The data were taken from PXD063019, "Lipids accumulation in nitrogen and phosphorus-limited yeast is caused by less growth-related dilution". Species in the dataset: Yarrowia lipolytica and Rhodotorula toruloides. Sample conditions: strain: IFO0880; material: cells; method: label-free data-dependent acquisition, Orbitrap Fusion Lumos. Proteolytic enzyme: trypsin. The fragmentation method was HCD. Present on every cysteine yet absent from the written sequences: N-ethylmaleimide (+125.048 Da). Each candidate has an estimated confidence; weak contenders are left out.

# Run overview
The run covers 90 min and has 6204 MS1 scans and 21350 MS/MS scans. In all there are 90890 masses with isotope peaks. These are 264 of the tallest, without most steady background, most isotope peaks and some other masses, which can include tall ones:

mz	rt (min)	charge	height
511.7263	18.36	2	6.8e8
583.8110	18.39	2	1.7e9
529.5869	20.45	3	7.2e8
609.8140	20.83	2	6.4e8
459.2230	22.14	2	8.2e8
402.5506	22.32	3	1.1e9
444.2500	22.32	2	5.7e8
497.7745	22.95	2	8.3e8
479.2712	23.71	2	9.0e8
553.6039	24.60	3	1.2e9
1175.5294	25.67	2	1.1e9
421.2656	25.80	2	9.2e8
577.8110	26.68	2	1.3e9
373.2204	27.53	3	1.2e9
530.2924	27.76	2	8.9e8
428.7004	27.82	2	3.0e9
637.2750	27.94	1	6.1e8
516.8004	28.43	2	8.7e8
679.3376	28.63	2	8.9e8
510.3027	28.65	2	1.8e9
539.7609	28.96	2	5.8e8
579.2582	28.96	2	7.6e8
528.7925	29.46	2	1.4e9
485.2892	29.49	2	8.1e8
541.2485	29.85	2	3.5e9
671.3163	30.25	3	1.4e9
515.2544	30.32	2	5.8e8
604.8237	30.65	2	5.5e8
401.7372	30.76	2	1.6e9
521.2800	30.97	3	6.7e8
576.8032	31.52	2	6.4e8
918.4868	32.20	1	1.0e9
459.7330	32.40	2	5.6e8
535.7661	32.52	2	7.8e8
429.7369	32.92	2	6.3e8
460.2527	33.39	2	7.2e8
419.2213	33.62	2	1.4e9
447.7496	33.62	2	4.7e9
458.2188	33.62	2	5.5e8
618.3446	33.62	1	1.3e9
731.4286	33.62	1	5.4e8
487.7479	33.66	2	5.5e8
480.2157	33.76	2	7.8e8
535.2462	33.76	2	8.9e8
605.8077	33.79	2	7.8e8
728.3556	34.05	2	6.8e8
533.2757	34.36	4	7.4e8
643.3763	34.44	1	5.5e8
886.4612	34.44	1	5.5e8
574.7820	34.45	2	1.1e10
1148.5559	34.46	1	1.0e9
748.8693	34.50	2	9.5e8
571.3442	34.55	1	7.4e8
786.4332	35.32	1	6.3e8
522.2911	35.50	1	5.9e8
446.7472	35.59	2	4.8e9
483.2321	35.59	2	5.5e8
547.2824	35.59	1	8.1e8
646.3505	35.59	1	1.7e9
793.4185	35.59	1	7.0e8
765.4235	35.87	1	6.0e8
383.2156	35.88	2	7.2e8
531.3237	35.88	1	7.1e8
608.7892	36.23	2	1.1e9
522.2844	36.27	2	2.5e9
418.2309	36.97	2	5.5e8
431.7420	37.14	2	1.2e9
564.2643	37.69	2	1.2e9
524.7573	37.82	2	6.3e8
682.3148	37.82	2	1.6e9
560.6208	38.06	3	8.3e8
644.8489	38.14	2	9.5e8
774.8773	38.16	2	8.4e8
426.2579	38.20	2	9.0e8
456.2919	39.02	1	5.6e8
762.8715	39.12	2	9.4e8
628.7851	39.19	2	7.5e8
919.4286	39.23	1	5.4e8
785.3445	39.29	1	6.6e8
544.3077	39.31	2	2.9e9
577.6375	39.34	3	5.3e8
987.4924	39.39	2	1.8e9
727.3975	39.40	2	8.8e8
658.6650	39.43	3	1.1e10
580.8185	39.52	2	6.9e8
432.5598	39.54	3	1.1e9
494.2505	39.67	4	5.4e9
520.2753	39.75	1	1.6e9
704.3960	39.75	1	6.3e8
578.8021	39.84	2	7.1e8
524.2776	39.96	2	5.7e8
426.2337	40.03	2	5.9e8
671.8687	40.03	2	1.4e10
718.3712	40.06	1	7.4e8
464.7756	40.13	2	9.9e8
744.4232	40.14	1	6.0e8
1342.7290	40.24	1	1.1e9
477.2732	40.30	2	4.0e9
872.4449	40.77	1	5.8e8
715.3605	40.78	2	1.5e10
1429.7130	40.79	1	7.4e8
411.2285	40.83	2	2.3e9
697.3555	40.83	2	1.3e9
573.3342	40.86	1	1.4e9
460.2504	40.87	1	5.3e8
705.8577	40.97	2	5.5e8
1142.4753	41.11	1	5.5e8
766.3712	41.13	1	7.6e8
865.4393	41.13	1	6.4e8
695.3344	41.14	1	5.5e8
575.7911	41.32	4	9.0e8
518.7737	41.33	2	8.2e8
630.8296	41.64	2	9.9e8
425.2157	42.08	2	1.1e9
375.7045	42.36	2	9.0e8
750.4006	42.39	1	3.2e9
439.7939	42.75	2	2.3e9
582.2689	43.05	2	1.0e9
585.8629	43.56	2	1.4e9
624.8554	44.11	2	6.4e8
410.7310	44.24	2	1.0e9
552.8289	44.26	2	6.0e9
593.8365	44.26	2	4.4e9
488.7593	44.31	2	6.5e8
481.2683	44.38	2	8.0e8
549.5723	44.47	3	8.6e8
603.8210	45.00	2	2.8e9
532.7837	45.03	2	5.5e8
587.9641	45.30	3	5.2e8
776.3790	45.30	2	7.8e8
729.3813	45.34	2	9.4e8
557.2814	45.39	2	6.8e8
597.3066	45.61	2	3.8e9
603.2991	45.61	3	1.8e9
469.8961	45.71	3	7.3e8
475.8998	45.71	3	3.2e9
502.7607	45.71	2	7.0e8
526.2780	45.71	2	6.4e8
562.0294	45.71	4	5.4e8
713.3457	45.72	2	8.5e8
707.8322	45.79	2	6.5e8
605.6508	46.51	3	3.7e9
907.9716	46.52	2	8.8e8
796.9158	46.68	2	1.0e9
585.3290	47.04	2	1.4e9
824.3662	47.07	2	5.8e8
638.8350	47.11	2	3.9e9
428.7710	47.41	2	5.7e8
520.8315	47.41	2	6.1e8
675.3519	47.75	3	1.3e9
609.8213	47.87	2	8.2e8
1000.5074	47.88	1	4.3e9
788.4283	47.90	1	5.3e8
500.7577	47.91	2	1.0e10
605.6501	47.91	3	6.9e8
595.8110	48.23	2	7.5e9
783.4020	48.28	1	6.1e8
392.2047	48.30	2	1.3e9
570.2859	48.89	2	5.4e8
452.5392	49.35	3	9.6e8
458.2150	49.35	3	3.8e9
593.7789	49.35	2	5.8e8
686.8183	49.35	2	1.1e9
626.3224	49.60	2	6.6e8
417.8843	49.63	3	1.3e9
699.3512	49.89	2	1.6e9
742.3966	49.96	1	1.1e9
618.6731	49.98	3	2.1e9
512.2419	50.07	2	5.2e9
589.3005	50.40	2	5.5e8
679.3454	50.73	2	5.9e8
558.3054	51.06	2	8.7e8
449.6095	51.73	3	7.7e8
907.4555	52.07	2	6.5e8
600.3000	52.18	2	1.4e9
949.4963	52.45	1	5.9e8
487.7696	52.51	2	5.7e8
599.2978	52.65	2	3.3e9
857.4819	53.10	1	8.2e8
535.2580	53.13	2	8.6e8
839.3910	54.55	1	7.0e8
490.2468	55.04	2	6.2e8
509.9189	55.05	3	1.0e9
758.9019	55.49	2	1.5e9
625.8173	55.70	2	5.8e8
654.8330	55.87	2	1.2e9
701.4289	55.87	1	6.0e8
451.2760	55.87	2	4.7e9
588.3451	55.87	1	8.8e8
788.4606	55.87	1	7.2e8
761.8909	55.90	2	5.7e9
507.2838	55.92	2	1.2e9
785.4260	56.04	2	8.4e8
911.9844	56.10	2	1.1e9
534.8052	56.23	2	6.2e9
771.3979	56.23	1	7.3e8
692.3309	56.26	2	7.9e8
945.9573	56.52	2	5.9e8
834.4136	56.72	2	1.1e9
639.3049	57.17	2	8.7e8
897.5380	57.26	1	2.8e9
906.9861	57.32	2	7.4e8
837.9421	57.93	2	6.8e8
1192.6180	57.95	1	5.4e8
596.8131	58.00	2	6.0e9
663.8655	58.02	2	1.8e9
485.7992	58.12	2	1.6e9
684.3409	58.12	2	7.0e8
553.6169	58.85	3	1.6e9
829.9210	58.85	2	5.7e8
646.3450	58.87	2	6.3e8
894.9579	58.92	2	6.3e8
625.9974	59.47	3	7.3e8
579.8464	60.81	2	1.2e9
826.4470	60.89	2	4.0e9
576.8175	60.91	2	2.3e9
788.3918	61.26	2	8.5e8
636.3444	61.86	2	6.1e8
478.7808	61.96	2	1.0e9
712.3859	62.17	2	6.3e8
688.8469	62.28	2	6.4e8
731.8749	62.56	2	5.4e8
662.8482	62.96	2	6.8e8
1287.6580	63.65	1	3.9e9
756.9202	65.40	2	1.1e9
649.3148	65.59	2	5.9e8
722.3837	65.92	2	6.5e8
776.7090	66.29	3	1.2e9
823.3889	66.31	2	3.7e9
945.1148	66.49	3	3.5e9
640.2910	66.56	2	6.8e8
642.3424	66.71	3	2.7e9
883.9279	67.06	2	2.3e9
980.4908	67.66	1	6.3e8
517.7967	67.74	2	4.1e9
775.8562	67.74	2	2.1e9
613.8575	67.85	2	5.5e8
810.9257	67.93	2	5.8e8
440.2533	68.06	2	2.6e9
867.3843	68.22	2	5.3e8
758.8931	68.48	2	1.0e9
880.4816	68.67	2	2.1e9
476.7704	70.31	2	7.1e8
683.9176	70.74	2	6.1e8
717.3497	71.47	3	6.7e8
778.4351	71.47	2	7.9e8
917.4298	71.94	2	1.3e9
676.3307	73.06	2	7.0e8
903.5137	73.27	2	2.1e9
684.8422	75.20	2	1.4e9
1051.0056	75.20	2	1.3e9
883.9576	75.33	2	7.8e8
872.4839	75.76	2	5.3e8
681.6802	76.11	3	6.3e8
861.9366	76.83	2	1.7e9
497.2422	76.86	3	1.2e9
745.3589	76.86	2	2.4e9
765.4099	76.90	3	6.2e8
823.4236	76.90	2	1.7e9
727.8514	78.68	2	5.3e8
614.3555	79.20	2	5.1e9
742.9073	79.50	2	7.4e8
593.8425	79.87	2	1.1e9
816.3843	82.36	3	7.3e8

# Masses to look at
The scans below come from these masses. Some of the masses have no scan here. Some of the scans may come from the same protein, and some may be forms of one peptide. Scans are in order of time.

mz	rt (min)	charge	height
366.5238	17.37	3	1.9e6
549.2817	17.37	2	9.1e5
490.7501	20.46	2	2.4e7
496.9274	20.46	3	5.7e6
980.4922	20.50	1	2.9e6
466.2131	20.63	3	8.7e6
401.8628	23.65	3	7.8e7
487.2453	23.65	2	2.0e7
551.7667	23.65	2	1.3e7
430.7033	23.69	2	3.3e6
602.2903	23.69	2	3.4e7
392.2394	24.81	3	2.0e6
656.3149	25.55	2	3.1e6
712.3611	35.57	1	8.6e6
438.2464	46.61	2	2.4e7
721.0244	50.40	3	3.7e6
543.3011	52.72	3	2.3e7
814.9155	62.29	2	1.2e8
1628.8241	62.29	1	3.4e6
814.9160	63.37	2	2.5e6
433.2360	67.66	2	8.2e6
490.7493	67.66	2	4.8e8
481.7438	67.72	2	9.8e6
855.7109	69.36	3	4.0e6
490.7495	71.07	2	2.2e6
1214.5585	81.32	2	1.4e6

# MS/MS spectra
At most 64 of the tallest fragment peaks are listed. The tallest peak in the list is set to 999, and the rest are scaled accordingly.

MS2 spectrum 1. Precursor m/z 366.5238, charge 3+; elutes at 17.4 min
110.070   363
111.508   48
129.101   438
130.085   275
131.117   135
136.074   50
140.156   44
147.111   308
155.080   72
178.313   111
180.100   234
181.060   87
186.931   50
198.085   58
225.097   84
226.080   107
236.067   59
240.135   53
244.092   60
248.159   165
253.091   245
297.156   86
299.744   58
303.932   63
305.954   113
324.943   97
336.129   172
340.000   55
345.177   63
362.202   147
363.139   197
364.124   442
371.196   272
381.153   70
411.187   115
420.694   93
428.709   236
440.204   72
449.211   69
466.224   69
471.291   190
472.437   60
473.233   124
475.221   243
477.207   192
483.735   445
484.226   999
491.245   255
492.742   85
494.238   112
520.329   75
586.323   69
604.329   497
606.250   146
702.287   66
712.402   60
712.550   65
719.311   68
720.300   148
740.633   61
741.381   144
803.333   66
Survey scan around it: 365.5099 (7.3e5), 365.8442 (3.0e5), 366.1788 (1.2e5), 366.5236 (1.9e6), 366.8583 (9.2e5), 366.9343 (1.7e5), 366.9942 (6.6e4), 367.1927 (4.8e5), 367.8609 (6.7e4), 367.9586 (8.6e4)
Peptide matches:
1. LQDHLENTK (confident)
From: RHTO0S26e01244g1_1 (RHTO0S_26e01244g, A0A061BN51)
Interpreted peaks:
* 147.111 = y_1
* 248.159 = y_2
* 362.202 = y_3
* 491.245 = y_4
* 604.329 = y_5
* 741.381 = y_6
* 371.196 = y_6++
* 428.709 = y_7++
* 492.742 = y_8++
* 494.238 = b_4
* 129.101 = y_1-H2O
* 130.085 = y_1-NH3
* 345.177 = y_3-NH3
* 473.233 = y_4-H2O
* 586.323 = y_5-H2O
* 483.735 = y_8-H2O++
* 484.226 = y_8-NH3++
* 477.207 = b_4-NH3
* 225.097 = int. DH-CO
* 244.092 = int. QD
* 253.091 = int. DH
* 381.153 = int. QDH
* 110.070 = imm. H

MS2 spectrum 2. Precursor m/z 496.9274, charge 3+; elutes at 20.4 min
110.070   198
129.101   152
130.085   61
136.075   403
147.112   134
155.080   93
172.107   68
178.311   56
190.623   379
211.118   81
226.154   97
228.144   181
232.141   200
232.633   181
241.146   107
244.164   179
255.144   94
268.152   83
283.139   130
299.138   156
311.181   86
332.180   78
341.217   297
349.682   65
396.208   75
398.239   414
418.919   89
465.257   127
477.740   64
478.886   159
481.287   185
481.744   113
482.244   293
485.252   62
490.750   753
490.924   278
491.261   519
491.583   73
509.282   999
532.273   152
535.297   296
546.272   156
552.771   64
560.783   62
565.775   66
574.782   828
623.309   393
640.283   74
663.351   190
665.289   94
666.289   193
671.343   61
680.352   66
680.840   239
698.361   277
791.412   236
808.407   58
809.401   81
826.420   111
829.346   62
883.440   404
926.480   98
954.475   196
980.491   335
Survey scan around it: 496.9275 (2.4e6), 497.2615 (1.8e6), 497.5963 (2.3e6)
Peptide matches:
1. ART[Dehydrated]PTPGQYHGPPK (possible)
2. ARTPT[Dehydrated]PGQYHGPPK (possible)
The peaks do not settle the modification site.
From: BY PROTMAP: gi|472582411|gb|EMS20097.1| transformer-SR ribonucleoprotein [Rhodosporidium toruloides NP11] gi|647402461|emb|CDR48717.1| RHTO0S19e03136g1_1 [Rhodosporidium toruloides] (FGENESH: predicted gene_13.265, A0A0K3CLN8)
Interpreted peaks for the first candidate:
* 147.112 = y_1
* 244.164 = y_2
* 341.217 = y_3
* 398.239 = y_4
* 535.297 = y_5
* 268.152 = y_5++
* 698.361 = y_6
* 349.682 = y_6++
* 826.420 = y_7
* 883.440 = y_8
* 980.491 = y_9
* 490.750 = y_9++
* 228.144 = b_2
* 311.181 = b_3
* 509.282 = b_5
* 255.144 = b_5++
* 663.351 = b_7
* 332.180 = b_7++
* 791.412 = b_8
* 396.208 = b_8++
* 954.475 = b_9
* 477.740 = b_9++
* 546.272 = b_10++
* 574.782 = b_11++
* 623.309 = b_12++
* 129.101 = y_1-H2O
* 130.085 = y_1-NH3
* 226.154 = y_2-H2O
* 532.273 = y_10-H2O++
* 211.118 = b_2-NH3
* 565.775 = b_11-H2O++
* 481.287 = a_5
* 926.480 = a_9
* 490.924 = prec-H2O+++
* 155.080 = int. PG
* 283.139 = int. PGQ
* 640.283 = int. PGQYHG
* 110.070 = imm. H
* 136.075 = imm. Y

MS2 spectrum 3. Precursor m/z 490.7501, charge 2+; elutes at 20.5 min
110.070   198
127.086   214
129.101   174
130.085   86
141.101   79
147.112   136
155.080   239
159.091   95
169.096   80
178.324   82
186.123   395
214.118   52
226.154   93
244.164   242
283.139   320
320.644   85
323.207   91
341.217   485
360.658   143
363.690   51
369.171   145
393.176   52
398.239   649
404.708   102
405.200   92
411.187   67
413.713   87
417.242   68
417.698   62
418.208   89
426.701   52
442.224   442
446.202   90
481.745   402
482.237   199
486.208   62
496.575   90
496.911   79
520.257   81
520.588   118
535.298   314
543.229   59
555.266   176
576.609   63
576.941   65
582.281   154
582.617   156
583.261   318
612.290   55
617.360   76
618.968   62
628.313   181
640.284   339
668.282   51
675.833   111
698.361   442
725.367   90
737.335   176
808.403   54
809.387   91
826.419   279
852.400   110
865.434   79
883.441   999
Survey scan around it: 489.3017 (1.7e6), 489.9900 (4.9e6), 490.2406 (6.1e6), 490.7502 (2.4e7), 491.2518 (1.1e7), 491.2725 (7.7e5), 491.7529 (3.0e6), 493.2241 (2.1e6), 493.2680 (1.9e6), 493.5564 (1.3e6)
Peptide matches:
1. PGQYHGPPK (confident)
From: BY PROTMAP: gi|472582411|gb|EMS20097.1| transformer-SR ribonucleoprotein [Rhodosporidium toruloides NP11] gi|647402461|emb|CDR48717.1| RHTO0S19e03136g1_1 [Rhodosporidium toruloides] (FGENESH: predicted gene_13.265, A0A0K3CLN8)
Interpreted peaks:
* 147.112 = y_1
* 244.164 = y_2
* 341.217 = y_3
* 398.239 = y_4
* 535.298 = y_5
* 698.361 = y_6
* 826.419 = y_7
* 413.713 = y_7++
* 883.441 = y_8
* 442.224 = y_8++
* 155.080 = b_2
* 283.139 = b_3
* 446.202 = b_4
* 583.261 = b_5
* 640.284 = b_6
* 320.644 = b_6++
* 737.335 = b_7
* 369.171 = b_7++
* 417.698 = b_8++
* 129.101 = y_1-H2O
* 130.085 = y_1-NH3
* 226.154 = y_2-H2O
* 323.207 = y_3-H2O
* 809.387 = y_7-NH3
* 405.200 = y_7-NH3++
* 360.658 = b_7-NH3++
* 127.086 = a_2
* 418.208 = a_4
* 555.266 = a_5
* 612.290 = a_6
* 481.745 = prec-H2O++
* 482.237 = prec-NH3++
* 486.208 = int. GQYH
* 110.070 = imm. H

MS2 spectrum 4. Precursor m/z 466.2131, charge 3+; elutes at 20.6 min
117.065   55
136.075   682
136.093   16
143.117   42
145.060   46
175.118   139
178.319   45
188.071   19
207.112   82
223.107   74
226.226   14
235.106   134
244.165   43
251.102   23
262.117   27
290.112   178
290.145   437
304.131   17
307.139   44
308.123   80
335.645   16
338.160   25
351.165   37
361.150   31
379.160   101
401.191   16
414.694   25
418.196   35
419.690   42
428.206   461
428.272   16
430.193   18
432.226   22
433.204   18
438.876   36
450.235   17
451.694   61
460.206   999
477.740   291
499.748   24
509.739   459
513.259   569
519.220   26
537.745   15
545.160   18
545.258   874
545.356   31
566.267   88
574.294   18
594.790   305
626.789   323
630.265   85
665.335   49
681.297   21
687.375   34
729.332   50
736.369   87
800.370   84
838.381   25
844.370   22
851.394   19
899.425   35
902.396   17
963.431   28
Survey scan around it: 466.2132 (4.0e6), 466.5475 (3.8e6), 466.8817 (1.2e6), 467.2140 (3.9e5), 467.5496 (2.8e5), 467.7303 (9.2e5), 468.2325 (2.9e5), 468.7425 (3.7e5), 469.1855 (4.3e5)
Peptide matches:
1. GSYAVPM[Oxidation]RGGDDR (confident)
From: BY PROTMAP: gi|472582411|gb|EMS20097.1| transformer-SR ribonucleoprotein [Rhodosporidium toruloides NP11] gi|647402461|emb|CDR48717.1| RHTO0S19e03136g1_1 [Rhodosporidium toruloides] (FGENESH: predicted gene_13.265, A0A0K3CLN8)
Interpreted peaks:
* 175.118 = y_1
* 290.145 = y_2
* 519.220 = y_5
* 338.160 = y_6++
* 460.206 = y_8++
* 509.739 = y_9++
* 545.258 = y_10++
* 626.789 = y_11++
* 418.196 = y_11+++
* 145.060 = b_2
* 308.123 = b_3
* 379.160 = b_4
* 251.102 = y_5-H2O++
* 428.206 = y_8-CH4SO++
* 451.694 = y_8-NH3++
* 477.740 = y_9-CH4SO++
* 513.259 = y_10-CH4SO++
* 594.790 = y_11-CH4SO++
* 290.112 = b_3-H2O
* 361.150 = b_4-H2O
* 117.065 = a_2
* 351.165 = a_4
* 207.112 = int. YA-CO
* 235.106 = int. YA
* 630.265 = int. PM[Oxidation]RGGD
* 136.075 = imm. Y

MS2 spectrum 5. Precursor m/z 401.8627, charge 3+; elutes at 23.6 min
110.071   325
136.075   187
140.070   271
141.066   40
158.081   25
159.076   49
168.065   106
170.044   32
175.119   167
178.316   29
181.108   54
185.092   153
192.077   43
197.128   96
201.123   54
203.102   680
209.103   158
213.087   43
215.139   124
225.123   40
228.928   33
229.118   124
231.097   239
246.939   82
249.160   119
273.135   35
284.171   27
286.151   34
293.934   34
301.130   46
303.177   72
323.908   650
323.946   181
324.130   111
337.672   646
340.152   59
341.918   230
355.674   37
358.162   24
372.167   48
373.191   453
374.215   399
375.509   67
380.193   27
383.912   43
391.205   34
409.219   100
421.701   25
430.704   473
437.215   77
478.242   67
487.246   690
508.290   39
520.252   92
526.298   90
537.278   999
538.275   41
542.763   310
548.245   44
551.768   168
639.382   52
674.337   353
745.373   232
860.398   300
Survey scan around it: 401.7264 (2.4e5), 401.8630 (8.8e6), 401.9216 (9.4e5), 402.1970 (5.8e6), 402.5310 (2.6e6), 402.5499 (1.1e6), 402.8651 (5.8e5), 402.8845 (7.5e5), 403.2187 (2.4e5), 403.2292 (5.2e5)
Peptide matches:
1. TELDAHYAQR (confident)
From: RHTO0S02e10022g1_1 (RHTO0S_02e10022g, A0A061AQP9)
Interpreted peaks:
* 175.119 = y_1
* 303.177 = y_2
* 374.215 = y_3
* 537.278 = y_4
* 674.337 = y_5
* 337.672 = y_5++
* 745.373 = y_6
* 373.191 = y_6++
* 860.398 = y_7
* 430.704 = y_7++
* 487.246 = y_8++
* 551.768 = y_9++
* 231.097 = b_2
* 286.151 = y_2-NH3
* 520.252 = y_4-NH3
* 421.701 = y_7-H2O++
* 478.242 = y_8-H2O++
* 542.763 = y_9-H2O++
* 213.087 = b_2-H2O
* 203.102 = a_2
* 181.108 = int. AH-CO
* 201.123 = int. LD-CO
* 209.103 = int. AH
* 229.118 = int. LD
* 273.135 = int. HY-CO
* 301.130 = int. HY
* 324.130 = int. DAH
* 340.152 = int. ELD-H2O
* 358.162 = int. ELD
* 372.167 = int. AHY
* 437.215 = int. LDAH
* 110.071 = imm. H
* 136.075 = imm. Y

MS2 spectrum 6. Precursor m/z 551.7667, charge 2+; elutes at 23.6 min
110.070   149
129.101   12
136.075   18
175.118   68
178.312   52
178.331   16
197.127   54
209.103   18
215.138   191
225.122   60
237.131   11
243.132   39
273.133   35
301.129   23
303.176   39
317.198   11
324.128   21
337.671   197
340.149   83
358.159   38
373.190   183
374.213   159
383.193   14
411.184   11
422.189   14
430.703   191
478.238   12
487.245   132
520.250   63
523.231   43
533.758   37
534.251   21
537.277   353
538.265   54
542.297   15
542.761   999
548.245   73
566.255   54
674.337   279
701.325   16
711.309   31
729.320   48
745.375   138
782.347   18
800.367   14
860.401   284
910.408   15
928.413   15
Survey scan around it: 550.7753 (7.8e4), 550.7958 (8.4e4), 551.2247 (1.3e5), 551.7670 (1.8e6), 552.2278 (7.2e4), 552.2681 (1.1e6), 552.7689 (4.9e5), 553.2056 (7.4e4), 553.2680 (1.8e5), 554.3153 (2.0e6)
Compared with scan 5, this peptide measures about 101.05 Da lighter. The two peak together, so the shorter may have broken off the longer in the ion source. Recurring here: that scan's y_4, y_5, y_5++, y_6, y_6++, y_7, y_7++ and y_8++.
Peptide matches:
1. ELDAHYAQR (confident)
From: RHTO0S02e10022g1_1 (RHTO0S_02e10022g, A0A061AQP9)
Interpreted peaks:
* 175.118 = y_1
* 303.176 = y_2
* 374.213 = y_3
* 537.277 = y_4
* 674.337 = y_5
* 337.671 = y_5++
* 745.375 = y_6
* 373.190 = y_6++
* 860.401 = y_7
* 430.703 = y_7++
* 487.245 = y_8++
* 243.132 = b_2
* 358.159 = b_3
* 566.255 = b_5
* 729.320 = b_6
* 928.413 = b_8
* 520.250 = y_4-NH3
* 422.189 = y_7-NH3++
* 478.238 = y_8-H2O++
* 225.122 = b_2-H2O
* 340.149 = b_3-H2O
* 411.184 = b_4-H2O
* 548.245 = b_5-H2O
* 711.309 = b_6-H2O
* 782.347 = b_7-H2O
* 910.408 = b_8-H2O
* 215.138 = a_2
* 701.325 = a_6
* 542.761 = prec-H2O++
* 209.103 = int. AH
* 273.133 = int. HY-CO
* 301.129 = int. HY
* 324.128 = int. DAH
* 110.070 = imm. H
* 136.075 = imm. Y

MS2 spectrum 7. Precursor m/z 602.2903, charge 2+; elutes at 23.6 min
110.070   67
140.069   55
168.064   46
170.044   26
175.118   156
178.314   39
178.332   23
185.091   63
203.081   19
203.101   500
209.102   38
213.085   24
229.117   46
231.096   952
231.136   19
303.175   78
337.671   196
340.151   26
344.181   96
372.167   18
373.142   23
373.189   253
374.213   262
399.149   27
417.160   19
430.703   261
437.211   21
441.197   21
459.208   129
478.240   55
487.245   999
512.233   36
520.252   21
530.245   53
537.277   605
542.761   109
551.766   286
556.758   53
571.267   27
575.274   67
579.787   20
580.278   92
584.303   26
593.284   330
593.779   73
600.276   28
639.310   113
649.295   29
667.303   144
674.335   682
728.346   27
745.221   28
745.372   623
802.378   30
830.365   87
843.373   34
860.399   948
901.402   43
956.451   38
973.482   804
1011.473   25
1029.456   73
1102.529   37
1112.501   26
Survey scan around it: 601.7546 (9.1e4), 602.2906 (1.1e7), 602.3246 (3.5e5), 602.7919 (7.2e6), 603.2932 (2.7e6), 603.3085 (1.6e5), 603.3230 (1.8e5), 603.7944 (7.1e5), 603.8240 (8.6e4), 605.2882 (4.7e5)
Same neutral mass as scan 5, at another charge and at about the same time. Recurring here: that scan's y_5, y_5++, y_6, y_6++, y_7, y_7++, y_8++ and y_9++.
Peptide matches:
1. TELDAHYAQR (confident)
From: RHTO0S02e10022g1_1 (RHTO0S_02e10022g, A0A061AQP9)
Interpreted peaks:
* 175.118 = y_1
* 303.175 = y_2
* 374.213 = y_3
* 537.277 = y_4
* 674.335 = y_5
* 337.671 = y_5++
* 745.372 = y_6
* 373.189 = y_6++
* 860.399 = y_7
* 430.703 = y_7++
* 973.482 = y_8
* 487.245 = y_8++
* 1102.529 = y_9
* 551.766 = y_9++
* 231.096 = b_2
* 344.181 = b_3
* 459.208 = b_4
* 530.245 = b_5
* 667.303 = b_6
* 830.365 = b_7
* 901.402 = b_8
* 1029.456 = b_9
* 520.252 = y_4-NH3
* 728.346 = y_6-NH3
* 843.373 = y_7-NH3
* 956.451 = y_8-NH3
* 478.240 = y_8-H2O++
* 542.761 = y_9-H2O++
* 213.085 = b_2-H2O
* 441.197 = b_4-H2O
* 512.233 = b_5-H2O
* 649.295 = b_6-H2O
* 203.101 = a_2
* 639.310 = a_6
* 593.284 = prec-H2O++
* 593.779 = prec-NH3++
* 209.102 = int. AH
* 229.117 = int. LD
* 372.167 = int. AHY
* 437.211 = int. LDAH
* 110.070 = imm. H

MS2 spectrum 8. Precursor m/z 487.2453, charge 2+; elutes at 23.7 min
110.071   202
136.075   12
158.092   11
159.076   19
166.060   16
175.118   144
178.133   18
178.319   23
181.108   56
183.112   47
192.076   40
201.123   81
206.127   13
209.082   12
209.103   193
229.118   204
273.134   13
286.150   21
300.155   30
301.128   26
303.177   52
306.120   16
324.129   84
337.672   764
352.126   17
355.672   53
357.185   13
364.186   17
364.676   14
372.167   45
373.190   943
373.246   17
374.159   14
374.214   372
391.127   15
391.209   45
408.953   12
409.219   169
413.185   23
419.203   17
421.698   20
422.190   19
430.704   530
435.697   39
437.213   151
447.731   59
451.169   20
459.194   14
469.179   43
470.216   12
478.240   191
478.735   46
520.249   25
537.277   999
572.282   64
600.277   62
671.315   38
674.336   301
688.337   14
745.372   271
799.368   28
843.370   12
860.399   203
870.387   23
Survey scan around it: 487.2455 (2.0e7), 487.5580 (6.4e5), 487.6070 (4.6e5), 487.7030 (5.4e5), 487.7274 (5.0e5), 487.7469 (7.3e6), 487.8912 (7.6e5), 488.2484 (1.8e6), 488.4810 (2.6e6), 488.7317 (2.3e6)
Relative to scan 6, this peptide measures about 129.04 Da lighter. The two peak together, so the shorter may have broken off the longer in the ion source. Shared peaks include that scan's y_3, y_4, y_5, y_5++, y_6, y_6++, y_7 and y_7++. Moved by the same mass: scan 6's b_3 to 229.118 (b_2 here), b_5 to 437.213 (b_4 here), b_6 to 600.277 (b_5 here), b_8 to 799.368 (b_7 here).
Peptide matches:
1. LDAHYAQR (confident)
From: RHTO0S02e10022g1_1 (RHTO0S_02e10022g, A0A061AQP9)
Interpreted peaks:
* 175.118 = y_1
* 303.177 = y_2
* 374.214 = y_3
* 537.277 = y_4
* 674.336 = y_5
* 337.672 = y_5++
* 745.372 = y_6
* 373.190 = y_6++
* 860.399 = y_7
* 430.704 = y_7++
* 229.118 = b_2
* 300.155 = b_3
* 437.213 = b_4
* 600.277 = b_5
* 671.315 = b_6
* 799.368 = b_7
* 158.092 = y_1-NH3
* 286.150 = y_2-NH3
* 357.185 = y_3-NH3
* 520.249 = y_4-NH3
* 364.676 = y_6-NH3++
* 843.370 = y_7-NH3
* 421.698 = y_7-H2O++
* 422.190 = y_7-NH3++
* 419.203 = b_4-H2O
* 201.123 = a_2
* 409.219 = a_4
* 572.282 = a_5
* 478.240 = prec-H2O++
* 478.735 = prec-NH3++
* 181.108 = int. AH-CO
* 209.103 = int. AH
* 273.134 = int. HY-CO
* 301.128 = int. HY
* 324.129 = int. DAH
* 372.167 = int. AHY
* 110.071 = imm. H
* 136.075 = imm. Y

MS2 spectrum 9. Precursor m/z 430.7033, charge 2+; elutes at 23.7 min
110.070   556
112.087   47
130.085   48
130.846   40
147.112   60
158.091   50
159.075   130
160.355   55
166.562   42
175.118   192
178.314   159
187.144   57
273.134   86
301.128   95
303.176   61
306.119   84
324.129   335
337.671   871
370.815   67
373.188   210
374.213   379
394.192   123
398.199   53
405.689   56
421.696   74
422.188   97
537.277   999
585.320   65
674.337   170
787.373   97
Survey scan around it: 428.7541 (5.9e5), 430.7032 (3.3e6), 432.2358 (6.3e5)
Against scan 8, the neutral mass is about 113.08 Da lighter. The two peak together, so the shorter may have broken off the longer in the ion source. Recurring here: scan 8's y_1, y_2, y_3, y_4, y_5, y_5++ and y_6++. Shifted by that mass: scan 8's b_4 to 324.129 (b_3 here).
Peptide matches:
1. DAHYAQR (confident)
From: RHTO0S02e10022g1_1 (RHTO0S_02e10022g, A0A061AQP9)
Interpreted peaks:
* 175.118 = y_1
* 303.176 = y_2
* 374.213 = y_3
* 537.277 = y_4
* 674.337 = y_5
* 337.671 = y_5++
* 373.188 = y_6++
* 324.129 = b_3
* 158.091 = y_1-NH3
* 306.119 = b_3-H2O
* 159.075 = a_2
* 421.696 = prec-H2O++
* 422.188 = prec-NH3++
* 273.134 = int. HY-CO
* 301.128 = int. HY
* 110.070 = imm. H
* 112.087 = imm. R-NH3

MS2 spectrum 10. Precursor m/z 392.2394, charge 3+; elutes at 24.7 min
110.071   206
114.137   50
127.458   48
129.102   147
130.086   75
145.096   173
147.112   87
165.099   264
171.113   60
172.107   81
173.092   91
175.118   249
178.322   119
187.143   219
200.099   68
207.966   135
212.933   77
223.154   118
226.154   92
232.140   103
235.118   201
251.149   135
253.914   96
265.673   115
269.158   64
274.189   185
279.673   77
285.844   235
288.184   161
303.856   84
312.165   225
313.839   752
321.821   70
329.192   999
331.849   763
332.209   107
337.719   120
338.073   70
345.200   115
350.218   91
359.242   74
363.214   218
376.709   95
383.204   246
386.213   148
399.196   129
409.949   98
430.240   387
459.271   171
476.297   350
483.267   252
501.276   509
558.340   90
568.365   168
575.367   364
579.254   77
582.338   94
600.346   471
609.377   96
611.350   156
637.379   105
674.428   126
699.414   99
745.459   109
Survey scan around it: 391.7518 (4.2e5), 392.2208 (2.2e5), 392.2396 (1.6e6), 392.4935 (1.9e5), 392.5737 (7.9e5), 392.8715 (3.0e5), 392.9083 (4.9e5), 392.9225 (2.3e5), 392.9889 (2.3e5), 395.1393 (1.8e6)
Peptide matches:
1. KPHIVVATPGR (confident)
From: RHTO0S26e01244g1_1 (RHTO0S_26e01244g, A0A061BN51)
Interpreted peaks:
* 175.118 = y_1
* 232.140 = y_2
* 329.192 = y_3
* 165.099 = y_3++
* 430.240 = y_4
* 501.276 = y_5
* 600.346 = y_6
* 699.414 = y_7
* 226.154 = b_2
* 363.214 = b_3
* 476.297 = b_4
* 575.367 = b_5
* 288.184 = b_5++
* 674.428 = b_6
* 337.719 = b_6++
* 745.459 = b_7
* 312.165 = y_3-NH3
* 483.267 = y_5-H2O
* 582.338 = y_6-H2O
* 345.200 = b_3-H2O
* 459.271 = b_4-NH3
* 558.340 = b_5-NH3
* 279.673 = b_5-NH3++
* 145.096 = int. AT-CO
* 171.113 = int. VA
* 173.092 = int. AT
* 223.154 = int. HI-CO
* 235.118 = int. PH
* 251.149 = int. HI
* 350.218 = int. HIV
* 110.071 = imm. H

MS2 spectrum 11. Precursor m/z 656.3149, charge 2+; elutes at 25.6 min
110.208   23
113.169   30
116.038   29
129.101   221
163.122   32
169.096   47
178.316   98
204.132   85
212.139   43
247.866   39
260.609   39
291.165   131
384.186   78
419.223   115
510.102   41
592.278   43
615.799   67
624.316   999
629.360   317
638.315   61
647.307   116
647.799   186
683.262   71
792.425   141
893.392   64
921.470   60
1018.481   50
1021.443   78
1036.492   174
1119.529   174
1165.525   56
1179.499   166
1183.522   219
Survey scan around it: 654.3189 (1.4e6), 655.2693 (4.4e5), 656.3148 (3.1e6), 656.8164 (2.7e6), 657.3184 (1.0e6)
Peptide matches:
1. KM[Oxidation]DEYPLGASGK (confident)
From: RHTO0S26e01244g1_1 (RHTO0S_26e01244g, A0A061BN51)
Interpreted peaks:
* 204.132 = y_2
* 291.165 = y_3
* 419.223 = y_5
* 629.360 = y_7
* 792.425 = y_8
* 921.470 = y_9
* 1036.492 = y_10
* 1183.522 = y_11
* 592.278 = y_11++
* 683.262 = b_5
* 893.392 = b_7
* 1165.525 = b_11
* 129.101 = y_1-H2O
* 1018.481 = y_10-H2O
* 1119.529 = y_11-CH4SO
* 212.139 = b_2-CH4SO
* 624.316 = prec-CH4SO++
* 647.307 = prec-H2O++
* 647.799 = prec-NH3++

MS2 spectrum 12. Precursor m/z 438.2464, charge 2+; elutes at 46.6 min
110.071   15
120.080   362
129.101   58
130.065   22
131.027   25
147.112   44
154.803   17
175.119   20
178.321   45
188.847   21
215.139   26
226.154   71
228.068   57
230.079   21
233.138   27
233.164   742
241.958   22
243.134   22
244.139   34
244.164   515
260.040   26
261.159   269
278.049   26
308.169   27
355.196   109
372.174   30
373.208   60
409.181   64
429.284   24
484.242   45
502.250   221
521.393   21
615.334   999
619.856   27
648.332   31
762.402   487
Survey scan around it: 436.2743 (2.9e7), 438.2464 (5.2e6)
Peptide matches:
1. LFIEEPK (confident)
From: FGENESH: predicted gene_11.262 protein (FGENESH: predicted gene_11.262, A0A0K3CN61)
Interpreted peaks:
* 147.112 = y_1
* 244.164 = y_2
* 373.208 = y_3
* 502.250 = y_4
* 615.334 = y_5
* 308.169 = y_5++
* 762.402 = y_6
* 261.159 = b_2
* 129.101 = y_1-H2O
* 226.154 = y_2-H2O
* 355.196 = y_3-H2O
* 484.242 = y_4-H2O
* 233.164 = a_2
* 215.139 = int. IE-CO
* 243.134 = int. IE
* 372.174 = int. IEE
* 120.080 = imm. F

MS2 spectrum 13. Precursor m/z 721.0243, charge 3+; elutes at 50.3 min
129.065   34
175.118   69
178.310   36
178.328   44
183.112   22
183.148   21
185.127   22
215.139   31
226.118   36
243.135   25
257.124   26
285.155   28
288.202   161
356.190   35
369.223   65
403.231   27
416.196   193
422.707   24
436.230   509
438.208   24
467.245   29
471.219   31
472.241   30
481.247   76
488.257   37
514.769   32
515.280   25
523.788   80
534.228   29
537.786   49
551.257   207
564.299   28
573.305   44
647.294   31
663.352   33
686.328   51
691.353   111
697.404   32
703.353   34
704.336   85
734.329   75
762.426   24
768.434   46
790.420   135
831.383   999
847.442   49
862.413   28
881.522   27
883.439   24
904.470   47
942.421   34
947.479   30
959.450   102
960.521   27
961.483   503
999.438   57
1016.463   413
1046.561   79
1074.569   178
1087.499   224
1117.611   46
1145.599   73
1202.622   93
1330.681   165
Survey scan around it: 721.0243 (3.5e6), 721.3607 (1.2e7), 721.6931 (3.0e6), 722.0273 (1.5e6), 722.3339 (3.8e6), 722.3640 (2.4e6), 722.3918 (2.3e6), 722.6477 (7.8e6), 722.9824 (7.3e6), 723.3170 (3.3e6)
Peptide matches:
1. SRFGGSVVGGGLAGQPSEDDLR (confident)
From: BY PROTMAP: gi|472585139|gb|EMS22705.1| Rgp1 family protein [Rhodosporidium toruloides NP11] gi|647400096|emb|CDR45202.1| RHTO0S10e06722g1_1 [Rhodosporidium toruloides] (FGENESH: predicted gene_6.125, A0A0K3CFK7)
Interpreted peaks:
* 175.118 = y_1
* 288.202 = y_2
* 403.231 = y_3
* 647.294 = y_5
* 734.329 = y_6
* 831.383 = y_7
* 416.196 = y_7++
* 959.450 = y_8
* 1016.463 = y_9
* 1087.499 = y_10
* 686.328 = y_14++
* 691.353 = b_7
* 790.420 = b_8
* 847.442 = b_9
* 904.470 = b_10
* 961.483 = b_11
* 481.247 = b_11++
* 1074.569 = b_12
* 537.786 = b_12++
* 1145.599 = b_13
* 573.305 = b_13++
* 1202.622 = b_14
* 1330.681 = b_15
* 942.421 = y_8-NH3
* 471.219 = y_8-H2O++
* 999.438 = y_9-NH3
* 472.241 = b_11-H2O++
* 564.299 = b_13-H2O++
* 663.352 = a_7
* 762.426 = a_8
* 1117.611 = a_13
* 129.065 = int. AG
* 185.127 = int. LA
* 226.118 = int. QP
* 257.124 = int. AGQ
* 285.155 = int. GGGL

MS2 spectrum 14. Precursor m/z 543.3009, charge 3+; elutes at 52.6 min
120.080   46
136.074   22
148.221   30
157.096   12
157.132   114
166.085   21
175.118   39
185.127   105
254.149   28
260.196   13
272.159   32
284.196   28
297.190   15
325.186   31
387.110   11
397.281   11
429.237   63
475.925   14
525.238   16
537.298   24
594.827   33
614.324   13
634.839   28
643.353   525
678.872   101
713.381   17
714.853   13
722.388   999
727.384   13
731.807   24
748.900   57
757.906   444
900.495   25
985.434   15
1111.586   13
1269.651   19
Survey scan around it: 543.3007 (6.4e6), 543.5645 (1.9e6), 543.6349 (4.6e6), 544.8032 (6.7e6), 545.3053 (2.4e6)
Peptide matches:
1. IASAPSAFLRPVQDR (confident)
From: BY PROTMAP: gi|472585139|gb|EMS22705.1| Rgp1 family protein [Rhodosporidium toruloides NP11] gi|647400096|emb|CDR45202.1| RHTO0S10e06722g1_1 [Rhodosporidium toruloides] (FGENESH: predicted gene_6.125, A0A0K3CFK7)
Interpreted peaks:
* 175.118 = y_1
* 614.324 = y_5
* 594.827 = y_10++
* 643.353 = y_11++
* 678.872 = y_12++
* 722.388 = y_13++
* 757.906 = y_14++
* 185.127 = b_2
* 272.159 = b_3
* 634.839 = y_11-NH3++
* 713.381 = y_13-H2O++
* 748.900 = y_14-H2O++
* 254.149 = b_3-H2O
* 325.186 = b_4-H2O
* 157.132 = a_2
* 537.298 = prec-H2O+++
* 120.080 = imm. F

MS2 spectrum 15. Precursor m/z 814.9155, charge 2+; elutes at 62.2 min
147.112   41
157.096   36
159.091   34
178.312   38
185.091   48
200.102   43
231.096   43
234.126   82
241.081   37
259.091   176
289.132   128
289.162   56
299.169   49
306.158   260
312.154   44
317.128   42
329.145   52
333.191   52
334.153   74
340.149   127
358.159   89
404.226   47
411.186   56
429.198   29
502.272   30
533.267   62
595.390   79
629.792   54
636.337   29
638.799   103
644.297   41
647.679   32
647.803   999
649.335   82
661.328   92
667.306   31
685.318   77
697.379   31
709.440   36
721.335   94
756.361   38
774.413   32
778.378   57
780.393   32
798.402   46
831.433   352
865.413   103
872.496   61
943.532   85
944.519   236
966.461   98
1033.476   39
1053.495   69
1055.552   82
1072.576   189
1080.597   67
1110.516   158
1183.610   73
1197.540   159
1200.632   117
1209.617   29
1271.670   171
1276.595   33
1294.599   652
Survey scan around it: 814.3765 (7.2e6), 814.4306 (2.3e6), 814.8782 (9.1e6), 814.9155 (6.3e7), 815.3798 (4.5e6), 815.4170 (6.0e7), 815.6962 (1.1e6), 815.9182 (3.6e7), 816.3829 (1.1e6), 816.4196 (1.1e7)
Peptide matches:
1. EEVAQQLGIQEAWK (confident)
From: BY PROTMAP: gi|342318996|gb|EGU10948.1| Translin [Rhodotorula glutinis ATCC 204091] (FGENESH: predicted gene_14.154, A0A0K3CP27)
Interpreted peaks:
* 147.112 = y_1
* 333.191 = y_2
* 404.226 = y_3
* 533.267 = y_4
* 661.328 = y_5
* 774.413 = y_6
* 831.433 = y_7
* 944.519 = y_8
* 1072.576 = y_9
* 1200.632 = y_10
* 1271.670 = y_11
* 636.337 = y_11++
* 259.091 = b_2
* 358.159 = b_3
* 429.198 = b_4
* 685.318 = b_6
* 798.402 = b_7
* 644.297 = y_5-NH3
* 1055.552 = y_9-NH3
* 1183.610 = y_10-NH3
* 241.081 = b_2-H2O
* 340.149 = b_3-H2O
* 411.186 = b_4-H2O
* 667.306 = b_6-H2O
* 780.393 = b_7-H2O
* 231.096 = a_2
* 299.169 = int. VAQ
* 329.145 = int. QEA
* 159.091 = imm. W
Probably co-isolated: WFPSGSTSEFNVGGR, 2+, precursor 814.38. Ions: y_3 289.162, b_2 334.153, y_5 502.272, y_6 649.335, y_7 778.378, y_8 865.413, y_9 966.461, y_10 1053.495, y_11 1110.516, y_12 1197.540, y_13 1294.599

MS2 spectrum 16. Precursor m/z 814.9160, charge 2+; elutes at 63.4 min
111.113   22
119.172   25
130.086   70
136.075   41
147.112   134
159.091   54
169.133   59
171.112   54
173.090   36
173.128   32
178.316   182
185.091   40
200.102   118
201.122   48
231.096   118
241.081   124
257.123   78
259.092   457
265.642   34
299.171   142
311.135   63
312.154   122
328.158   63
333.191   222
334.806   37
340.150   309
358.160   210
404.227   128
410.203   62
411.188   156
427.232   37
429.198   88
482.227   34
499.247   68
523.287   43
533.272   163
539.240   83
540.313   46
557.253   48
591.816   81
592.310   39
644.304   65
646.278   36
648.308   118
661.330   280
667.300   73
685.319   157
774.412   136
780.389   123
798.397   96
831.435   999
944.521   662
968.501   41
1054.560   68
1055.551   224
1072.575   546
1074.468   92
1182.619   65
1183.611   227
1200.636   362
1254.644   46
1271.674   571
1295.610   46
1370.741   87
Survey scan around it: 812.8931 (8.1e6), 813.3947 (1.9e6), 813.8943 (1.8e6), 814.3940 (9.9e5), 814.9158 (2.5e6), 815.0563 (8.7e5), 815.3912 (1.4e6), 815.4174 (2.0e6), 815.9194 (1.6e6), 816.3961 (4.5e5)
Same precursor as scan 15. Recurring here: scan 15's y_4, y_5, y_6, y_7, y_8, y_9, y_10 and y_11.
Peptide matches:
1. EEVAQQLGIQEAWK (confident)
From: BY PROTMAP: gi|342318996|gb|EGU10948.1| Translin [Rhodotorula glutinis ATCC 204091] (FGENESH: predicted gene_14.154, A0A0K3CP27)
Interpreted peaks:
* 147.112 = y_1
* 333.191 = y_2
* 404.227 = y_3
* 533.272 = y_4
* 661.330 = y_5
* 774.412 = y_6
* 831.435 = y_7
* 944.521 = y_8
* 1072.575 = y_9
* 1200.636 = y_10
* 1271.674 = y_11
* 1370.741 = y_12
* 259.092 = b_2
* 358.160 = b_3
* 429.198 = b_4
* 557.253 = b_5
* 685.319 = b_6
* 798.397 = b_7
* 968.501 = b_9
* 130.086 = y_1-NH3
* 644.304 = y_5-NH3
* 1054.560 = y_9-H2O
* 1055.551 = y_9-NH3
* 1182.619 = y_10-H2O
* 1183.611 = y_10-NH3
* 591.816 = y_10-H2O++
* 592.310 = y_10-NH3++
* 1254.644 = y_11-NH3
* 241.081 = b_2-H2O
* 340.150 = b_3-H2O
* 411.188 = b_4-H2O
* 539.240 = b_5-H2O
* 667.300 = b_6-H2O
* 780.389 = b_7-H2O
* 231.096 = a_2
* 171.112 = int. VA
* 200.102 = int. AQ
* 257.123 = int. QQ
* 299.171 = int. VAQ
* 427.232 = int. VAQQ
* 159.091 = imm. W

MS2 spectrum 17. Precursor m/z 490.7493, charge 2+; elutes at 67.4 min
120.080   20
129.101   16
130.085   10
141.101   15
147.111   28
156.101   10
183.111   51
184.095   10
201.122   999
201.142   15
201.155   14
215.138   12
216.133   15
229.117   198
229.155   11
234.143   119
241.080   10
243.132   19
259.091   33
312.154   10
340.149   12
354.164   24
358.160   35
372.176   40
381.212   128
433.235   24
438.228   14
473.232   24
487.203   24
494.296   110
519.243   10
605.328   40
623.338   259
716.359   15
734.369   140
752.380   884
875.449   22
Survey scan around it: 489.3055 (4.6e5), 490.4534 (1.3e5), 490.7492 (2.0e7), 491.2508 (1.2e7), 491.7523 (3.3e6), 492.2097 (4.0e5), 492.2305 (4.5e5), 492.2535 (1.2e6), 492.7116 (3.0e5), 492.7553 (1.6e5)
Peptide matches:
1. DLEELFSK (possible)
2. DLEEIFSK (unlikely)
The I/L forms fit the peaks equally well.
From: BY PROTMAP: gi|472582411|gb|EMS20097.1| transformer-SR ribonucleoprotein [Rhodosporidium toruloides NP11] gi|647402461|emb|CDR48717.1| RHTO0S19e03136g1_1 [Rhodosporidium toruloides] (FGENESH: predicted gene_13.265, A0A0K3CLN8)
Interpreted peaks for the first candidate:
* 147.111 = y_1
* 234.143 = y_2
* 381.212 = y_3
* 494.296 = y_4
* 623.338 = y_5
* 752.380 = y_6
* 433.235 = y_7++
* 229.117 = b_2
* 358.160 = b_3
* 487.203 = b_4
* 129.101 = y_1-H2O
* 130.085 = y_1-NH3
* 216.133 = y_2-H2O
* 605.328 = y_5-H2O
* 734.369 = y_6-H2O
* 340.149 = b_3-H2O
* 201.122 = a_2
* 215.138 = int. LE-CO
* 241.080 = int. EE-H2O
* 243.132 = int. LE
* 259.091 = int. EE
* 354.164 = int. LEE-H2O
* 372.176 = int. LEE
* 519.243 = int. EELF
* 120.080 = imm. F

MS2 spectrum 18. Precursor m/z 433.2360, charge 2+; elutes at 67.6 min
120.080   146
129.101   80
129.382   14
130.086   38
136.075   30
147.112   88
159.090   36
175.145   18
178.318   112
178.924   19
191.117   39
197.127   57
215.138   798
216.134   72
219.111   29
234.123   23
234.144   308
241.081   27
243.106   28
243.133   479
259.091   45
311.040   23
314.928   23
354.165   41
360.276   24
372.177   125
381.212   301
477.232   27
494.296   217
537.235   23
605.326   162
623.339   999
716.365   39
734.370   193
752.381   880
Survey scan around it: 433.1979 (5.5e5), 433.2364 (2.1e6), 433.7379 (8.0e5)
Peptide matches:
1. LEEIFSK (possible)
2. LEELFSK (possible)
The I/L forms fit the peaks equally well.
From: BY PROTMAP: gi|472582411|gb|EMS20097.1| transformer-SR ribonucleoprotein [Rhodosporidium toruloides NP11] gi|647402461|emb|CDR48717.1| RHTO0S19e03136g1_1 [Rhodosporidium toruloides] (FGENESH: predicted gene_13.265, A0A0K3CLN8)
Interpreted peaks for the first candidate:
* 147.112 = y_1
* 234.144 = y_2
* 381.212 = y_3
* 494.296 = y_4
* 623.339 = y_5
* 752.381 = y_6
* 243.133 = b_2
* 372.177 = b_3
* 129.101 = y_1-H2O
* 130.086 = y_1-NH3
* 216.134 = y_2-H2O
* 605.326 = y_5-H2O
* 734.370 = y_6-H2O
* 354.165 = b_3-H2O
* 215.138 = a_2
* 241.081 = int. EE-H2O
* 259.091 = int. EE
* 477.232 = int. EIFS
* 120.080 = imm. F

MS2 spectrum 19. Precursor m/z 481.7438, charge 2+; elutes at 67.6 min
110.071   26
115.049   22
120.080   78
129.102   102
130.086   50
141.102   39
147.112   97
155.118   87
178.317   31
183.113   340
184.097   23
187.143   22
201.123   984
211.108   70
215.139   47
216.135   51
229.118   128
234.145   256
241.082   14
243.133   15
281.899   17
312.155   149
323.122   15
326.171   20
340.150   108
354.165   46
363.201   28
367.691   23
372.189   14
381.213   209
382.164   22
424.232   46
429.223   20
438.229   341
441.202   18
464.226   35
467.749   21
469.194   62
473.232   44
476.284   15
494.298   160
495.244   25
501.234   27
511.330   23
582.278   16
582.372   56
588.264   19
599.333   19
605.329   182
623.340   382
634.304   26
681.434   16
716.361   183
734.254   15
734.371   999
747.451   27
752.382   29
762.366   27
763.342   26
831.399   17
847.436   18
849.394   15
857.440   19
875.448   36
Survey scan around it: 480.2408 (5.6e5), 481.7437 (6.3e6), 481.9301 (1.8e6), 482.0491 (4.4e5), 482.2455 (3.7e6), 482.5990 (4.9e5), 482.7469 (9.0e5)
Peptide matches:
1. DLE[Dehydrated]EIFSK (possible)
2. DLE[Dehydrated]ELFSK (possible)
The I/L forms fit the peaks equally well.
From: BY PROTMAP: gi|472582411|gb|EMS20097.1| transformer-SR ribonucleoprotein [Rhodosporidium toruloides NP11] gi|647402461|emb|CDR48717.1| RHTO0S19e03136g1_1 [Rhodosporidium toruloides] (FGENESH: predicted gene_13.265, A0A0K3CLN8)
Interpreted peaks for the first candidate:
* 147.112 = y_1
* 234.145 = y_2
* 381.213 = y_3
* 494.298 = y_4
* 623.340 = y_5
* 734.371 = y_6
* 367.691 = y_6++
* 424.232 = y_7++
* 229.118 = b_2
* 340.150 = b_3
* 469.194 = b_4
* 582.278 = b_5
* 129.102 = y_1-H2O
* 130.086 = y_1-NH3
* 216.135 = y_2-H2O
* 363.201 = y_3-H2O
* 476.284 = y_4-H2O
* 605.329 = y_5-H2O
* 716.361 = y_6-H2O
* 211.108 = b_2-H2O
* 201.123 = a_2
* 312.155 = a_3
* 473.232 = prec-NH3++
* 215.139 = int. EI-CO
* 241.082 = int. E[Dehydrated]E
* 243.133 = int. EI
* 354.165 = int. LE[Dehydrated]E
* 501.234 = int. E[Dehydrated]EIF
* 120.080 = imm. F

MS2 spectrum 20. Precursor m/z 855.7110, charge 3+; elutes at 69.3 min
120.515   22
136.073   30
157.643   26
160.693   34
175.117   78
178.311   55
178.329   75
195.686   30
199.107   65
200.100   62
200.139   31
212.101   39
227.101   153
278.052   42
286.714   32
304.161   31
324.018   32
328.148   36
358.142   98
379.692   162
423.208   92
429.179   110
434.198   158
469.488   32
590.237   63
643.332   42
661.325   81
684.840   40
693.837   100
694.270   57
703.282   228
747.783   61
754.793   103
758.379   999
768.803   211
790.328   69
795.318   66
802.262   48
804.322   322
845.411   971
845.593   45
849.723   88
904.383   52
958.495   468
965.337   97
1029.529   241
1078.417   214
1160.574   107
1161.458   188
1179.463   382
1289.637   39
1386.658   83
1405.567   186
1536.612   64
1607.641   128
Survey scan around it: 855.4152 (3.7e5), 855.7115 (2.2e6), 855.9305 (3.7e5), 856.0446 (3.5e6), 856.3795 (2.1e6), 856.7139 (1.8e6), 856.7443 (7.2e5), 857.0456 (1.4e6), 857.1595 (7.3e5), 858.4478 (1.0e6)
Peptide matches: not identified

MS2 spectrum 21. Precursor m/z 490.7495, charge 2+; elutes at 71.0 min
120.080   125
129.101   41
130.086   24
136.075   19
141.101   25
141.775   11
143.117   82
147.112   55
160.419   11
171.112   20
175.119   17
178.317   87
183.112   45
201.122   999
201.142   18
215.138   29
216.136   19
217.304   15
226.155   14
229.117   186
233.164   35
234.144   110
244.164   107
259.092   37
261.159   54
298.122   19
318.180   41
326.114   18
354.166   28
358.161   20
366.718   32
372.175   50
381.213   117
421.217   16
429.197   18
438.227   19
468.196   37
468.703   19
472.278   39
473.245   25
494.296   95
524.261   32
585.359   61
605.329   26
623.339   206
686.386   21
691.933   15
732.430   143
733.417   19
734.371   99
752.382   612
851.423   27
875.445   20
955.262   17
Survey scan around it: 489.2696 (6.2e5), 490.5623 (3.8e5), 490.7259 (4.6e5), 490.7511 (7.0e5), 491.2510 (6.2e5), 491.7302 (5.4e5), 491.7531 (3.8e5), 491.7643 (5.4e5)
Peptide matches:
1. DLEELFSK (possible)
2. DLEEIFSK (unlikely)
The I/L forms fit the peaks equally well.
From: BY PROTMAP: gi|472582411|gb|EMS20097.1| transformer-SR ribonucleoprotein [Rhodosporidium toruloides NP11] gi|647402461|emb|CDR48717.1| RHTO0S19e03136g1_1 [Rhodosporidium toruloides] (FGENESH: predicted gene_13.265, A0A0K3CLN8)
Interpreted peaks for the first candidate:
* 147.112 = y_1
* 234.144 = y_2
* 381.213 = y_3
* 494.296 = y_4
* 623.339 = y_5
* 752.382 = y_6
* 229.117 = b_2
* 358.161 = b_3
* 129.101 = y_1-H2O
* 130.086 = y_1-NH3
* 216.136 = y_2-H2O
* 605.329 = y_5-H2O
* 734.371 = y_6-H2O
* 201.122 = a_2
* 233.164 = int. LF-CO
* 259.092 = int. EE
* 261.159 = int. LF
* 354.166 = int. LEE-H2O
* 372.175 = int. LEE
* 120.080 = imm. F

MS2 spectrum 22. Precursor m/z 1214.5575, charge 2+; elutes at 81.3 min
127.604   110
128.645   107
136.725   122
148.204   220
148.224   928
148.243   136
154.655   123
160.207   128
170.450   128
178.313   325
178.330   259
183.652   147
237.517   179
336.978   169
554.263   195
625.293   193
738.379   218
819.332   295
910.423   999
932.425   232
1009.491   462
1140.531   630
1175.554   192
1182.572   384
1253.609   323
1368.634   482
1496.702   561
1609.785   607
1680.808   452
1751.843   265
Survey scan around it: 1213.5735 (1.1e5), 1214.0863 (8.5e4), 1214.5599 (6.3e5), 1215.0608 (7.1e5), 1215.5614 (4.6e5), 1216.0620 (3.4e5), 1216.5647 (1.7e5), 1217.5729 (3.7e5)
Peptide matches:
1. GQNTEM[Oxidation]AAIQDIMVGDLASEYR (probable)
2. GQNTEMSAIQDIMVGDLASEYR (unlikely)
The fragments do not clearly separate these candidates.
From: Actin-related protein 2 (FGENESH: predicted gene_11.37, A0A0K3CMH8)
Interpreted peaks for the first candidate:
* 554.263 = y_4
* 625.293 = y_5
* 738.379 = y_6
* 910.423 = y_8
* 1009.491 = y_9
* 1140.531 = y_10
* 1253.609 = y_11
* 1368.634 = y_12
* 1496.702 = y_13
* 1609.785 = y_14
* 1680.808 = y_15
* 1751.843 = y_16
* 819.332 = b_8
* 932.425 = b_9

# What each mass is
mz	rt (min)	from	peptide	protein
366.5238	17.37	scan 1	LQDHLENTK	RHTO0S26e01244g1_1 (A0A061BN51)
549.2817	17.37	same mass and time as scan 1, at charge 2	LQDHLENTK	RHTO0S26e01244g1_1 (A0A061BN51)
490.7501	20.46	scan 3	PGQYHGPPK	BY PROTMAP: gi|472582411|gb|EMS20097.1| transformer-SR ribonucleoprotein [Rhodosporidium toruloides NP11] gi|647402461|emb|CDR48717.1| RHTO0S19e03136g1_1 [Rhodosporidium toruloides] (A0A0K3CLN8)
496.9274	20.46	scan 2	ART[Dehydrated]PTPGQYHGPPK (site uncertain)	BY PROTMAP: gi|472582411|gb|EMS20097.1| transformer-SR ribonucleoprotein [Rhodosporidium toruloides NP11] gi|647402461|emb|CDR48717.1| RHTO0S19e03136g1_1 [Rhodosporidium toruloides] (A0A0K3CLN8)
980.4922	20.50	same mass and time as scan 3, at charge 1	PGQYHGPPK	BY PROTMAP: gi|472582411|gb|EMS20097.1| transformer-SR ribonucleoprotein [Rhodosporidium toruloides NP11] gi|647402461|emb|CDR48717.1| RHTO0S19e03136g1_1 [Rhodosporidium toruloides] (A0A0K3CLN8)
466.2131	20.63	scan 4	GSYAVPM[Oxidation]RGGDDR	BY PROTMAP: gi|472582411|gb|EMS20097.1| transformer-SR ribonucleoprotein [Rhodosporidium toruloides NP11] gi|647402461|emb|CDR48717.1| RHTO0S19e03136g1_1 [Rhodosporidium toruloides] (A0A0K3CLN8)
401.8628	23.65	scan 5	TELDAHYAQR	RHTO0S02e10022g1_1 (A0A061AQP9)
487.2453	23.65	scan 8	LDAHYAQR	RHTO0S02e10022g1_1 (A0A061AQP9)
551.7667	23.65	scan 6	ELDAHYAQR	RHTO0S02e10022g1_1 (A0A061AQP9)
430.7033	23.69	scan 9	DAHYAQR	RHTO0S02e10022g1_1 (A0A061AQP9)
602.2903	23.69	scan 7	TELDAHYAQR	RHTO0S02e10022g1_1 (A0A061AQP9)
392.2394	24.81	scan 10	KPHIVVATPGR	RHTO0S26e01244g1_1 (A0A061BN51)
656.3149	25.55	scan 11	KM[Oxidation]DEYPLGASGK	RHTO0S26e01244g1_1 (A0A061BN51)
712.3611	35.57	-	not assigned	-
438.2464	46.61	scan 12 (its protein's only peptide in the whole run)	LFIEEPK	FGENESH: predicted gene_11.262 protein (A0A0K3CN61) (rests on one peptide)
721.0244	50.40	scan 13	SRFGGSVVGGGLAGQPSEDDLR	BY PROTMAP: gi|472585139|gb|EMS22705.1| Rgp1 family protein [Rhodosporidium toruloides NP11] gi|647400096|emb|CDR45202.1| RHTO0S10e06722g1_1 [Rhodosporidium toruloides] (A0A0K3CFK7)
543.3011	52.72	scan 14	IASAPSAFLRPVQDR	BY PROTMAP: gi|472585139|gb|EMS22705.1| Rgp1 family protein [Rhodosporidium toruloides NP11] gi|647400096|emb|CDR45202.1| RHTO0S10e06722g1_1 [Rhodosporidium toruloides] (A0A0K3CFK7)
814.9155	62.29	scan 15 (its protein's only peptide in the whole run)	EEVAQQLGIQEAWK	BY PROTMAP: gi|342318996|gb|EGU10948.1| Translin [Rhodotorula glutinis ATCC 204091] (A0A0K3CP27) (rests on one peptide)
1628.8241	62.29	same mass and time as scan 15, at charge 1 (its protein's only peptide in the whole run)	EEVAQQLGIQEAWK	BY PROTMAP: gi|342318996|gb|EGU10948.1| Translin [Rhodotorula glutinis ATCC 204091] (A0A0K3CP27) (rests on one peptide)
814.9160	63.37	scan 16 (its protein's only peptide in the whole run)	EEVAQQLGIQEAWK	BY PROTMAP: gi|342318996|gb|EGU10948.1| Translin [Rhodotorula glutinis ATCC 204091] (A0A0K3CP27) (rests on one peptide)
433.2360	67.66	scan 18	LEEIFSK (I or L uncertain)	BY PROTMAP: gi|472582411|gb|EMS20097.1| transformer-SR ribonucleoprotein [Rhodosporidium toruloides NP11] gi|647402461|emb|CDR48717.1| RHTO0S19e03136g1_1 [Rhodosporidium toruloides] (A0A0K3CLN8)
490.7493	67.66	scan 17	DLEELFSK (I or L uncertain)	BY PROTMAP: gi|472582411|gb|EMS20097.1| transformer-SR ribonucleoprotein [Rhodosporidium toruloides NP11] gi|647402461|emb|CDR48717.1| RHTO0S19e03136g1_1 [Rhodosporidium toruloides] (A0A0K3CLN8)
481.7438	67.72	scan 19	DLE[Dehydrated]EIFSK (I or L uncertain)	BY PROTMAP: gi|472582411|gb|EMS20097.1| transformer-SR ribonucleoprotein [Rhodosporidium toruloides NP11] gi|647402461|emb|CDR48717.1| RHTO0S19e03136g1_1 [Rhodosporidium toruloides] (A0A0K3CLN8)
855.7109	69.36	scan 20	not assigned	-
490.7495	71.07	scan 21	DLEELFSK (I or L uncertain)	BY PROTMAP: gi|472582411|gb|EMS20097.1| transformer-SR ribonucleoprotein [Rhodosporidium toruloides NP11] gi|647402461|emb|CDR48717.1| RHTO0S19e03136g1_1 [Rhodosporidium toruloides] (A0A0K3CLN8)
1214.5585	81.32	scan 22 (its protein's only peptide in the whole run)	GQNTEM[Oxidation]AAIQDIMVGDLASEYR	Actin-related protein 2 (A0A0K3CMH8) (rests on one peptide)

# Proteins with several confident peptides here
- Scans 1, 10 and 11: 3 peptides of RHTO0S26e01244g1_1 (RHTO0S_26e01244g, A0A061BN51). These scans cover residues 171-190 and 415-426 of its 503 residues.
- Scans 2, 3, 4, 17, 18, 19 and 21: 6 peptides of BY PROTMAP: gi|472582411|gb|EMS20097.1| transformer-SR ribonucleoprotein [Rhodosporidium toruloides NP11] gi|647402461|emb|CDR48717.1| RHTO0S19e03136g1_1 [Rhodosporidium toruloides] (FGENESH: predicted gene_13.265, A0A0K3CLN8). These scans cover residues 76-83, 142-155 and 225-237 of its 265 residues.
- Scans 5, 6, 7, 8 and 9: 4 peptides of RHTO0S02e10022g1_1 (RHTO0S_02e10022g, A0A061AQP9). These scans cover residues 25-34 of its 300 residues.
- Scans 13 and 14: 2 peptides of BY PROTMAP: gi|472585139|gb|EMS22705.1| Rgp1 family protein [Rhodosporidium toruloides NP11] gi|647400096|emb|CDR45202.1| RHTO0S10e06722g1_1 [Rhodosporidium toruloides] (FGENESH: predicted gene_6.125, A0A0K3CFK7). These scans cover residues 263-284 and 431-445 of its 1107 residues.